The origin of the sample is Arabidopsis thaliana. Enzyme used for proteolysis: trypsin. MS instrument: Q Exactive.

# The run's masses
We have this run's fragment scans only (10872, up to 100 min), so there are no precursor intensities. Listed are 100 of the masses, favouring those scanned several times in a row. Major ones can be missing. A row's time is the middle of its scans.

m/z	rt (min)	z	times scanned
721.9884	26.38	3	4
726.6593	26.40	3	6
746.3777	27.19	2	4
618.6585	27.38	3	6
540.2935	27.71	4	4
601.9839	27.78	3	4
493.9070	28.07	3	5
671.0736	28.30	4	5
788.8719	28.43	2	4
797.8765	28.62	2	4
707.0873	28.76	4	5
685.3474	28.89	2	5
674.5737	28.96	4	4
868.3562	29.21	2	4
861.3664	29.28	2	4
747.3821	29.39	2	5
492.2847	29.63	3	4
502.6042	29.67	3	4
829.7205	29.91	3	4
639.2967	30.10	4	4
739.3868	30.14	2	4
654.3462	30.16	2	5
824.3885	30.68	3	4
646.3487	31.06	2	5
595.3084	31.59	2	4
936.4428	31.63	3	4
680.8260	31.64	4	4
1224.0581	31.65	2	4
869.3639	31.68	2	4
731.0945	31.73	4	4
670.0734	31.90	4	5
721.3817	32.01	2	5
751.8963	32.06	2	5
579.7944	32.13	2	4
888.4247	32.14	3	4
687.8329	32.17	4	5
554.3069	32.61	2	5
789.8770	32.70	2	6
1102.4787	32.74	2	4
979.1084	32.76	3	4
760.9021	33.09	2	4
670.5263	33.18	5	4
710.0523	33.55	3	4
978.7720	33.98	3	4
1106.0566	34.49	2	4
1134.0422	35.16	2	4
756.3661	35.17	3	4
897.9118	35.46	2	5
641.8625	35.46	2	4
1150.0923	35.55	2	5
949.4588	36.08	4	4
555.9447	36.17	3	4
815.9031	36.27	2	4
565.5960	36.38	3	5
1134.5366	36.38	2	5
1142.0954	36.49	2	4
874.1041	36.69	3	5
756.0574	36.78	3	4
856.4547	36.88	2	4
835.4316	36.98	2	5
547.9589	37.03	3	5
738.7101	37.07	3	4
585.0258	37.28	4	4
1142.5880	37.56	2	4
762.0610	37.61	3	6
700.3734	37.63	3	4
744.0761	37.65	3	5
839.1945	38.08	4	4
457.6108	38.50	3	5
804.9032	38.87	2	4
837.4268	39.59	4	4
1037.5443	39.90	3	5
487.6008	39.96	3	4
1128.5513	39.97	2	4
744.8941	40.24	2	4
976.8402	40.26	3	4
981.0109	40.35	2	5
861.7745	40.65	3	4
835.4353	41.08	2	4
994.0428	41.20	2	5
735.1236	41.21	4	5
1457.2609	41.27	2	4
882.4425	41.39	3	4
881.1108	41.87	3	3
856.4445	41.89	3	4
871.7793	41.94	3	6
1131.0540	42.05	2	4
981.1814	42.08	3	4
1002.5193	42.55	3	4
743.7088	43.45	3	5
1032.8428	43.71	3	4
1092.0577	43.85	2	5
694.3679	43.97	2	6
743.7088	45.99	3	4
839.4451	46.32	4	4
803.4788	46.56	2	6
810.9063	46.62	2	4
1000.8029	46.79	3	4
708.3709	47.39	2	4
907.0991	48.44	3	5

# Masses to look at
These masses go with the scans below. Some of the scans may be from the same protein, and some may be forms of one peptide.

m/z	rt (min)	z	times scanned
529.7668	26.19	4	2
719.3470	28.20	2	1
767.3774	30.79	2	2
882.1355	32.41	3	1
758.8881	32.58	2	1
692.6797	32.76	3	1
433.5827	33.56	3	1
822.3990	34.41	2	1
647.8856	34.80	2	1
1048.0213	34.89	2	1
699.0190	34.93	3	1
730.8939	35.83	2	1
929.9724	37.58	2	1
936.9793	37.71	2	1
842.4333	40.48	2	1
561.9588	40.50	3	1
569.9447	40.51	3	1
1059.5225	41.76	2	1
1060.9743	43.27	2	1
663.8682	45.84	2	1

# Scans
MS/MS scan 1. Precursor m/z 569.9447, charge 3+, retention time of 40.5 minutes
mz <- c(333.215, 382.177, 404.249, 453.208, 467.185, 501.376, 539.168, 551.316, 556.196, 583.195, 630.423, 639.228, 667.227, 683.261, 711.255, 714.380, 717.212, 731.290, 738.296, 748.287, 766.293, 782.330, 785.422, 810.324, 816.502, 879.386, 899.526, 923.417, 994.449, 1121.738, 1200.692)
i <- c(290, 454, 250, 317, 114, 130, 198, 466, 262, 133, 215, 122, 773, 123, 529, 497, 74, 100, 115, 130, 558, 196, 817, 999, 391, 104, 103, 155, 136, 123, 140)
Peptide: GLGDTDQVLAYFAVSK, carrying an aluminium ion in place of three protons (+23.958 Da) at an undetermined site (strong, 90%)
What each peak is: 333.215 y3; 382.177 int. AYF; 404.249 y4; 551.316 y5; 583.195 b6; 683.261 a7; 711.255 b7; 714.380 y6; 782.330 a8; 785.422 y7; 810.324 b8; 923.417 b9; 994.449 b10

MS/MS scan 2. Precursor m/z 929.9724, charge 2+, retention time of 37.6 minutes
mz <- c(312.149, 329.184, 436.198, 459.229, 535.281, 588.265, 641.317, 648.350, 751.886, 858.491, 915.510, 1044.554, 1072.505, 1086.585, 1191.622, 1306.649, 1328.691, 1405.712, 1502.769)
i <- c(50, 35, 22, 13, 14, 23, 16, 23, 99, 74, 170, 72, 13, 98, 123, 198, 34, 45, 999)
Peptide: GEAVPVDFEGPILVC[+57.0215]TR (very strong, 99%)
What each peak is: 436.198 y3; 588.265 int. PVDFE; 648.350 y5; 751.886 y13++; 858.491 y7; 915.510 y8; 1044.554 y9; 1191.622 y10; 1306.649 y11; 1405.712 y12; 1502.769 y13

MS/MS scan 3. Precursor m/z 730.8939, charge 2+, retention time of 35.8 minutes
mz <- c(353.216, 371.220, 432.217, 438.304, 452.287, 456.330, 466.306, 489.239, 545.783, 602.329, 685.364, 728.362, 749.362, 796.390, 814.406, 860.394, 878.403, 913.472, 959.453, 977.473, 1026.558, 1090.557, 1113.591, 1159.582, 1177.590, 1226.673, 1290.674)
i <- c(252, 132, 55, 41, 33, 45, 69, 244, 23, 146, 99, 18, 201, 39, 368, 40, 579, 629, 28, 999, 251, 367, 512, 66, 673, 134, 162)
Peptide: VALSIVEM[+15.9949]LGQER (very strong, 99%)
What each peak is: 353.216 b4-H2O; 432.217 y3; 466.306 b5-H2O; 489.239 y4; 545.783 y9++; 602.329 y5; 685.364 y6-CH4SO; 749.362 y6; 814.406 y7-CH4SO; 860.394 y7-H2O; 878.403 y7; 913.472 y8-CH4SO; 977.473 y8; 1026.558 y9-CH4SO; 1090.557 y9; 1113.591 y10-CH4SO; 1159.582 y10-H2O; 1177.590 y10; 1226.673 y11-CH4SO; 1290.674 y11

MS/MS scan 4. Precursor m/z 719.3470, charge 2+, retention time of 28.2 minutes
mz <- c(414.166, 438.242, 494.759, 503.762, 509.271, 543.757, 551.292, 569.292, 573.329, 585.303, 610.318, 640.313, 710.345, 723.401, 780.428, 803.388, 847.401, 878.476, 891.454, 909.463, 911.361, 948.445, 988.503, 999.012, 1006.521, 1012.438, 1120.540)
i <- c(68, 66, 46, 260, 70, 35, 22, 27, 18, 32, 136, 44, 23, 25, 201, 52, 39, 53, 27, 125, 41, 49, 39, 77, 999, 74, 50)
Peptide: TDTNPEGLTAAYGK (very strong, 99%)
What each peak is: 414.166 b4-H2O; 494.759 y10-H2O++; 503.762 y10++; 509.271 y5; 569.292 int. PEGLTA; 610.318 y6; 710.345 parent-H2O++; 723.401 y7; 780.428 y8; 891.454 y9-H2O; 909.463 y9; 988.503 y10-H2O; 1006.521 y10

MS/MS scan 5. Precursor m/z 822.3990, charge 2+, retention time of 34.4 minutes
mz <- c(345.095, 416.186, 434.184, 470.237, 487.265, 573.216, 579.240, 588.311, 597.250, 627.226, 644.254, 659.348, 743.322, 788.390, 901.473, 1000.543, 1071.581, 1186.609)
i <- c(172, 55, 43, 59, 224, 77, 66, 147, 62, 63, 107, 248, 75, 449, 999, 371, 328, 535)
Peptide: NDDLDAVLEATPQSR (very strong, 99%)
What each peak is: 470.237 y4-NH3; 487.265 y4; 573.216 b5; 588.311 y5; 627.226 b6-NH3; 644.254 b6; 659.348 y6; 743.322 b7; 788.390 y7; 901.473 y8; 1000.543 y9; 1071.581 y10; 1186.609 y11

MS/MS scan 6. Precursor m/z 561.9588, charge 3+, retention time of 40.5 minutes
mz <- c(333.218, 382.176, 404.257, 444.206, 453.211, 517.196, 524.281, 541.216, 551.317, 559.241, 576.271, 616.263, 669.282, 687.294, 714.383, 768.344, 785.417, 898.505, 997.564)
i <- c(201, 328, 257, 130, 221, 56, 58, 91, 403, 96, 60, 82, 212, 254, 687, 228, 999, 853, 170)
Compared with scan 1, this peptide measures about 23.96 Da lighter. Recurring here: that scan's y3, y4, y5, y6 and y7. Shifted by that mass: scan 1's b6 to 559.241, b7 to 687.294.
Peptide: GLGDTDQVLAYFAVSK (very strong, 99%)
What each peak is: 333.218 y3; 382.176 int. AYF; 404.257 y4; 444.206 b5; 453.211 int. AYFA; 541.216 b6-H2O; 551.317 y5; 559.241 b6; 669.282 b7-H2O; 687.294 b7; 714.383 y6; 768.344 b8-H2O; 785.417 y7; 898.505 y8; 997.564 y9

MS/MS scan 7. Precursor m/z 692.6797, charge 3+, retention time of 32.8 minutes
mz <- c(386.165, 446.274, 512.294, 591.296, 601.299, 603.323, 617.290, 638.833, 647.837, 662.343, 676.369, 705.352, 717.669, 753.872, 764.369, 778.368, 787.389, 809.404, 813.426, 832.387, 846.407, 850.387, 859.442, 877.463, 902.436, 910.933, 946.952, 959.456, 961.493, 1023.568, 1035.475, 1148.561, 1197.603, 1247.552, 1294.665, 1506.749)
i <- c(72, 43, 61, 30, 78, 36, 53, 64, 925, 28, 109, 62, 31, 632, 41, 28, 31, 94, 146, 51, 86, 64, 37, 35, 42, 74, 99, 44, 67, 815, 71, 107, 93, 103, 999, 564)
Peptide: AIAEGQPDPC[+71.0371]PLHTEWLK (strong, 90%)
What each peak is: 446.274 y3; 512.294 y8++; 638.833 y10-H2O++; 647.837 y10++; 676.369 y5; 705.352 y11++; 753.872 y12++; 764.369 b8-H2O; 809.404 y13-NH3++; 813.426 y6; 846.407 y14++; 902.436 y15-NH3++; 910.933 y15++; 1023.568 y8; 1035.475 b10-H2O; 1197.603 y9; 1294.665 y10; 1506.749 y12

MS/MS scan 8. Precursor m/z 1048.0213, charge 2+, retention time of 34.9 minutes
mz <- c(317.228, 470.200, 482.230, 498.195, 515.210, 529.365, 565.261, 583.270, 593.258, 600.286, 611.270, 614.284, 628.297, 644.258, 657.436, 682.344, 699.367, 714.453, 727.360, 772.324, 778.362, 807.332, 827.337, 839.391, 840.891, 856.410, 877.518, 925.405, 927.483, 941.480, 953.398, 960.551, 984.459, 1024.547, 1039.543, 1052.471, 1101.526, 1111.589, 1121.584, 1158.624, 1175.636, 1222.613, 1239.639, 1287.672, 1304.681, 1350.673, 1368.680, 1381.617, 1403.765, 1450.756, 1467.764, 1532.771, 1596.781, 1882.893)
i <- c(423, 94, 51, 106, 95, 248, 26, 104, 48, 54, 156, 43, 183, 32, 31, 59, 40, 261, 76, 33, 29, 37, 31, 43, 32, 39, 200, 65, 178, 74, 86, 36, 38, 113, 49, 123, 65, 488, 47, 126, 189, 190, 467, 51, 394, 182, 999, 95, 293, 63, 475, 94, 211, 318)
Peptide: VIGDNEVEQSM[+15.9949]YGQLVLGK (very strong, 99%)
What each peak is: 482.230 b5-NH3; 529.365 y5; 611.270 b6-NH3; 628.297 b6; 657.436 y6; 699.367 a7; 714.453 y7; 727.360 b7; 839.391 b8-NH3; 856.410 b8; 877.518 y8; 960.551 y9-CH4SO; 984.459 b9; 1024.547 y9; 1111.589 y10; 1222.613 y11-NH3; 1239.639 y11; 1304.681 y12-CH4SO; 1350.673 y12-H2O; 1368.680 y12; 1381.617 b12; 1403.765 y13-CH4SO; 1467.764 y13; 1596.781 y14; 1882.893 y17

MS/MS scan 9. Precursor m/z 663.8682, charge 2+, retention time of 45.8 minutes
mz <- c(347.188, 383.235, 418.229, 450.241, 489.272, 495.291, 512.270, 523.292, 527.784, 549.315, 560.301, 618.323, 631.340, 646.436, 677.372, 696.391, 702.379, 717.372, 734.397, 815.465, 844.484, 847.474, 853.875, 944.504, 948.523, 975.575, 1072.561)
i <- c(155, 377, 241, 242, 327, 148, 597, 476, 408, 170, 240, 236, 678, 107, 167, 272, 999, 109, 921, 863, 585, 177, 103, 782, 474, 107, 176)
Peptide: [+27.9949]-LIQELAAAAAAEK (strong, 90%)
What each peak is: 347.188 y3; 383.235 b3; 418.229 y4; 489.272 y5; 512.270 b4; 527.784 y11-H2O++; 560.301 y6; 631.340 y7; 696.391 b6; 702.379 y8; 815.465 y9; 944.504 y10; 1072.561 y11

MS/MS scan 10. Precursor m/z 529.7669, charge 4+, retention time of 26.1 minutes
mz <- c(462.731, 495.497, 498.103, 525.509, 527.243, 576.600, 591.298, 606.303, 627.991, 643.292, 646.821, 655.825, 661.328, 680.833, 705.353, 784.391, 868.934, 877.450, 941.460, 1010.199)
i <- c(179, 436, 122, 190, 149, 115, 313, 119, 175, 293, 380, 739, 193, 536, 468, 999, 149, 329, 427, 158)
Peptide: HPGASVGTVEKEYRDEVSR (very strong, 99%)
What each peak is: 462.731 y7++; 525.509 parent-NH3++++; 527.243 y8++; 591.298 y9++; 606.303 b7; 627.991 y17+++; 646.821 y10-H2O++; 655.825 y10++; 705.353 y11++; 784.391 y13++; 868.934 y15-NH3++; 877.450 y15++; 941.460 y17++

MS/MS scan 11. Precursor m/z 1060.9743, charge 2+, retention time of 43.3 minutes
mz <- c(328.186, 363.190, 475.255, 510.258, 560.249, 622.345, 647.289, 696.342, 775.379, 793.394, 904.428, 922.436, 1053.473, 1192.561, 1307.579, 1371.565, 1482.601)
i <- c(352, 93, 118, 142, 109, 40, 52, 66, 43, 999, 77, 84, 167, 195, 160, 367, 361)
Peptide: DLVFFQNGM[+15.9949]MEPWFESK (strong, 95%)
What each peak is: 328.186 b3; 363.190 y3; 475.255 b4; 510.258 y4; 560.249 int. EPWF; 647.289 int. PWFES; 696.342 y5; 775.379 y6-H2O; 793.394 y6; 904.428 b8-NH3; 922.436 y7; 1053.473 y8; 1307.579 y11-CH4SO; 1371.565 y11; 1482.601 y12-NH3

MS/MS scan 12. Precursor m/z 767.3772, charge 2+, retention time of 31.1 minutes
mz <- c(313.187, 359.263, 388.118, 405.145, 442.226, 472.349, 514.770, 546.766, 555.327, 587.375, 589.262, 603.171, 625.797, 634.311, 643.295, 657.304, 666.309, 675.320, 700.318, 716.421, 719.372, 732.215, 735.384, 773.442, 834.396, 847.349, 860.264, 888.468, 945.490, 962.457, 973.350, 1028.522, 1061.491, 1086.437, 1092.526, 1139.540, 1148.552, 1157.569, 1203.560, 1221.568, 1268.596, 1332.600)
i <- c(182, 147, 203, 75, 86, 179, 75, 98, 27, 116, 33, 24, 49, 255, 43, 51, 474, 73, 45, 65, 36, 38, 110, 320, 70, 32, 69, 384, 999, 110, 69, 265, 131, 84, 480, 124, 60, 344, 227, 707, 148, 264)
Peptide: ALQEM[+15.9949]GN[+0.9840]GEDLLVK (very strong, 99%)
What each peak is: 313.187 b3; 359.263 y3; 405.145 int. QEM[+15.9949]; 442.226 b4; 472.349 y4; 514.770 y10-CH4SO++; 546.766 y10++; 587.375 y5; 589.262 b5; 666.309 y12-H2O++; 675.320 y12++; 716.421 y6; 773.442 y7; 888.468 y8; 945.490 y9; 1028.522 y10-CH4SO; 1092.526 y10; 1157.569 y11-CH4SO; 1203.560 y11-H2O; 1221.568 y11; 1332.600 y12-NH3

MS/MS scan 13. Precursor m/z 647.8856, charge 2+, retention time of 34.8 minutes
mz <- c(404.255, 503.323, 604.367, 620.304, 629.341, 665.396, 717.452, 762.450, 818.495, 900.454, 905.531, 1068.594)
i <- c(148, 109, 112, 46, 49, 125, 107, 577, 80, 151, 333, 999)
Peptide: LIYSTITVLGSK (very strong, 99%)
What each peak is: 404.255 y4; 503.323 y5; 604.367 y6; 717.452 y7; 818.495 y8; 905.531 y9; 1068.594 y10

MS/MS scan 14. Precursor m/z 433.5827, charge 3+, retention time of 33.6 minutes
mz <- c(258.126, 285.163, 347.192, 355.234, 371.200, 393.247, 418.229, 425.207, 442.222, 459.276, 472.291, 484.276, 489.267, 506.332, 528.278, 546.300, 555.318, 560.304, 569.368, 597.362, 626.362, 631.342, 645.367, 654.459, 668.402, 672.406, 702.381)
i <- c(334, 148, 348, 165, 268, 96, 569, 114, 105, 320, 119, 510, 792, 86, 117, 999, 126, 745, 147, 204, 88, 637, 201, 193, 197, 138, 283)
Against scan 9, this peptide measures about 28.00 Da lighter. The peaks in common include scan 9's y3, y4, y5, y6, y7 and y8. Moved by the same mass: that scan's b3 to 355.234, b4 to 484.276, b6 to 668.402.
Peptide: LIQELAAAAAAEK (very strong, 99%)
What each peak is: 347.192 y3; 355.234 b3; 418.229 y4; 484.276 b4; 489.267 y5; 528.278 y11-NH3++; 560.304 y6; 569.368 a5; 597.362 b5; 631.342 y7; 668.402 b6; 702.381 y8

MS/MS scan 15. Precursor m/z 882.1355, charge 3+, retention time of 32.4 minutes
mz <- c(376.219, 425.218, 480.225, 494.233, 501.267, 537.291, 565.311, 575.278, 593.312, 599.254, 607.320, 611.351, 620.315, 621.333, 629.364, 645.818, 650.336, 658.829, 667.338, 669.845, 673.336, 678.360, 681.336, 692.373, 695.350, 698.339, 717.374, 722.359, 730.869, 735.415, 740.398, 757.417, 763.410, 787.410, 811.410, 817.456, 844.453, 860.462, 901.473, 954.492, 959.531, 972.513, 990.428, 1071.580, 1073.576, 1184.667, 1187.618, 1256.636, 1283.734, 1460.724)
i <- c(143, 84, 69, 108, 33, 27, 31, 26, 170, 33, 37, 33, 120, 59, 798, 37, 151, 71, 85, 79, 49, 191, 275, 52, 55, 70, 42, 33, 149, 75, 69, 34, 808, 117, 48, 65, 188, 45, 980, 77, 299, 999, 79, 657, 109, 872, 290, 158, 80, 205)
Peptide: AAAEHIGLPVNNC[+71.0371]VLVAGSQPGVSAAK (strong, 90%)
What each peak is: 376.219 y4; 425.218 int. PVNN; 480.225 b5; 537.291 b11++; 611.351 y7-H2O; 629.364 y7; 681.336 b13++; 722.359 b14-NH3++; 730.869 b14++; 735.415 a8; 740.398 y8-NH3; 757.417 y8; 763.410 b8; 787.410 b15++; 844.453 y9; 860.462 b9; 901.473 y10; 959.531 b10; 972.513 y11; 1071.580 y12; 1073.576 b11; 1184.667 y13; 1187.618 b12; 1283.734 y14; 1460.724 b14

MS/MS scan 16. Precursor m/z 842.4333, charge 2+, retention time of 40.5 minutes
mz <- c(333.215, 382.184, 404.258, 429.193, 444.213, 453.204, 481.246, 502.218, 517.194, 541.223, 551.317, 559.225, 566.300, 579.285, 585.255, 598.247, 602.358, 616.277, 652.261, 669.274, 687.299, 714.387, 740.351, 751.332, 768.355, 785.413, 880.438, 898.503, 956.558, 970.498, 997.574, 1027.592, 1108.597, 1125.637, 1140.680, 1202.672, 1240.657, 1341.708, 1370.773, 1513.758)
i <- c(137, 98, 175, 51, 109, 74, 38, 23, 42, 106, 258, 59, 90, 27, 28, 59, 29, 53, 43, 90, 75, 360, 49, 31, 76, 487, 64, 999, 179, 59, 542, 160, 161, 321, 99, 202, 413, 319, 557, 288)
The same neutral mass as scan 6, in a different charge state and at about the same time. Shared peaks include scan 6's b7, y3, y4, y5, y6, y7, y8 and y9.
Peptide: GLGDTDQVLAYFAVSK (very strong, 99%)
What each peak is: 333.215 y3; 404.258 y4; 444.213 b5; 481.246 int. YFAV; 541.223 b6-H2O; 551.317 y5; 669.274 b7-H2O; 687.299 b7; 714.387 y6; 768.355 b8-H2O; 785.413 y7; 898.503 y8; 970.498 b10; 997.574 y9; 1108.597 y10-NH3; 1125.637 y10; 1240.657 y11; 1341.708 y12; 1513.758 y14

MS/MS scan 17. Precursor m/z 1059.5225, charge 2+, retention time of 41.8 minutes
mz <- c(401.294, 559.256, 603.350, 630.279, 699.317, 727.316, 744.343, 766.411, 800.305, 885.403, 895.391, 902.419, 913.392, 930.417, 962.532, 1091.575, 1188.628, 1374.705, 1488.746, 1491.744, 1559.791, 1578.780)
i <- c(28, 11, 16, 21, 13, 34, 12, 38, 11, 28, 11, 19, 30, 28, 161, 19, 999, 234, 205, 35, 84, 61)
Peptide: LGLDC[+57.0215]ANWPEPVYSDLLR (very strong, 99%)
What each peak is: 559.256 b5; 603.350 y5; 727.316 b7-NH3; 744.343 b7; 766.411 y6; 902.419 a8; 913.392 b8-NH3; 930.417 b8; 962.532 y8; 1091.575 y9; 1188.628 y10; 1374.705 y11; 1488.746 y12; 1559.791 y13

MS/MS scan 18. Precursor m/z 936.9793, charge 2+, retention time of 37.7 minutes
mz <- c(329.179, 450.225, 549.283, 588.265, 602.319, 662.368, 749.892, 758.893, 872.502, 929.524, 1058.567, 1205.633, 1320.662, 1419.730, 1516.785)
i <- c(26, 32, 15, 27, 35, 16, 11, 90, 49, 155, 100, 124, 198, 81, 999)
Against scan 2, this peptide measures about 14.01 Da heavier. Moved by the same mass: scan 2's y5 to 662.368, y7 to 872.502, y8 to 929.524, y9 to 1058.567, y10 to 1205.633.
Peptide: GEAVPVDFEGPILVC[+57.0215]TR[+14.0157] (strong, 85%)
What each peak is: 549.283 y4; 588.265 int. PVDFE; 662.368 y5; 749.892 y13-H2O++; 758.893 y13++; 872.502 y7; 929.524 y8; 1058.567 y9; 1205.633 y10; 1320.662 y11; 1419.730 y12; 1516.785 y13

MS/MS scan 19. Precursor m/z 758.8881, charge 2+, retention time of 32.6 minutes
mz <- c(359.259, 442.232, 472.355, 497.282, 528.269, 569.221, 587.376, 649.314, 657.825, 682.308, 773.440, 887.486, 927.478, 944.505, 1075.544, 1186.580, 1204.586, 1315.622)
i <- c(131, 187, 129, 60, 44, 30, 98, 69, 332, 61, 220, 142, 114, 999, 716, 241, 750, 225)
Relative to scan 12, this peptide measures about 16.98 Da lighter. The peaks in common include scan 12's b4, y4, y5 and y7. Shifted by that mass: that scan's y10 to 1075.544, y11 to 1204.586.
Peptide: ALQEMGNGEDLLVK (very strong, 99%)
What each peak is: 442.232 b4; 472.355 y4; 587.376 y5; 657.825 y12-H2O++; 773.440 y7; 887.486 y8; 927.478 y9-NH3; 944.505 y9; 1075.544 y10; 1186.580 y11-H2O; 1204.586 y11; 1315.622 y12-NH3

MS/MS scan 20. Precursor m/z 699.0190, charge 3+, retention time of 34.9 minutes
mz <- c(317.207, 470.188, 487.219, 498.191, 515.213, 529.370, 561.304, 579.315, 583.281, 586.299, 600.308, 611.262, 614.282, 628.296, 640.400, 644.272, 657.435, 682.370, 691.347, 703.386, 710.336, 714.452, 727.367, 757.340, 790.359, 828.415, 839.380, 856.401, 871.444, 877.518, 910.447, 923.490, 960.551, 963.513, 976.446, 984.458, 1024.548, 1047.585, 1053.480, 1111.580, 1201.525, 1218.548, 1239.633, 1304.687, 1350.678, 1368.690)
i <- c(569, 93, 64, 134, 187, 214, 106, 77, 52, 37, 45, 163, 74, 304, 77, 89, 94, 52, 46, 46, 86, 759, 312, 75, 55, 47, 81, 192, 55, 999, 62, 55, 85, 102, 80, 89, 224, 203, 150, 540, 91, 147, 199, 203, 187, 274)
The same neutral mass as scan 8, at another charge and at about the same time. The peaks in common include that scan's y5, y6, y7, y8, y9, y10, y11 and y12.
Peptide: VIGDNEVEQSM[+15.9949]YGQLVLGK (very strong, 99%)
What each peak is: 529.370 y5; 611.262 b6-NH3; 628.296 b6; 640.400 y6-NH3; 657.435 y6; 710.336 b7-NH3; 714.452 y7; 727.367 b7; 828.415 a8; 839.380 b8-NH3; 856.401 b8; 877.518 y8; 960.551 y9-CH4SO; 984.458 b9; 1024.548 y9; 1047.585 y10-CH4SO; 1053.480 b10-H2O; 1111.580 y10; 1201.525 b11-NH3; 1218.548 b11; 1239.633 y11; 1304.687 y12-CH4SO; 1350.678 y12-H2O; 1368.690 y12

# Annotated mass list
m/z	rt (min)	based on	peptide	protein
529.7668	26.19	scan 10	HPGASVGTVEKEYRDEVSR	Nuclear protein (A0A178WL48)
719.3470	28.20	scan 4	TDTNPEGLTAAYGK	Nuclear protein (A0A178WL48)
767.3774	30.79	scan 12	ALQEM[+15.9949]GN[+0.9840]GEDLLVK	Nuclear protein (A0A178WL48)
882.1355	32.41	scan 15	AAAEHIGLPVNNC[+71.0371]VLVAGSQPGVSAAK	At5g45170 (Q6NMA9)
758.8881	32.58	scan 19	ALQEMGNGEDLLVK	Nuclear protein (A0A178WL48)
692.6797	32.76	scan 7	AIAEGQPDPC[+71.0371]PLHTEWLK	Nuclear protein (A0A178WL48)
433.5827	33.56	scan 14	LIQELAAAAAAEK	Nuclear protein (A0A178WL48)
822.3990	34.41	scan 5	NDDLDAVLEATPQSR	Nuclear protein (A0A178WL48)
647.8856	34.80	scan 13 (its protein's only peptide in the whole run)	LIYSTITVLGSK	FBN5 (rests on one peptide)
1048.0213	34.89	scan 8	VIGDNEVEQSM[+15.9949]YGQLVLGK	At5g45170 (Q6NMA9)
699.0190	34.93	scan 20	VIGDNEVEQSM[+15.9949]YGQLVLGK	At5g45170 (Q6NMA9)
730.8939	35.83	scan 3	VALSIVEM[+15.9949]LGQER	At5g45170 (Q6NMA9)
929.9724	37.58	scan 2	GEAVPVDFEGPILVC[+57.0215]TR	Nuclear protein (A0A178WL48)
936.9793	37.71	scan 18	GEAVPVDFEGPILVC[+57.0215]TR[+14.0157]	Nuclear protein (A0A178WL48)
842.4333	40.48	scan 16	GLGDTDQVLAYFAVSK	Nuclear protein (A0A178WL48)
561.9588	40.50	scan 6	GLGDTDQVLAYFAVSK	Nuclear protein (A0A178WL48)
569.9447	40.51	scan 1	GLGDTDQVLAYFAVSK + an aluminium ion in place of three protons (+23.958 Da) (site open)	Nuclear protein (A0A178WL48)
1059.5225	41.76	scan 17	LGLDC[+57.0215]ANWPEPVYSDLLR	At5g45170 (Q6NMA9)
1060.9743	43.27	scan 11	DLVFFQNGM[+15.9949]MEPWFESK	Nuclear protein (A0A178WL48)
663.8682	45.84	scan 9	[+27.9949]-LIQELAAAAAAEK	Nuclear protein (A0A178WL48)

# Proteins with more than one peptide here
- Scans 1, 2, 4, 5, 6, 7, 9, 10, 11, 12, 14, 16, 18 and 19: 9 peptides of Nuclear protein (At1g16080, A0A178WL48). These scans cover residues 68-81, 83-114, 117-149, 159-172, 217-248 and 291-308 of its 313 residues.
- Scans 3, 8, 15, 17 and 20: 4 peptides of At5g45170 (At5g45170, Q6NMA9). These scans cover residues 107-124, 209-221, 227-245 and 301-327 of its 372 residues.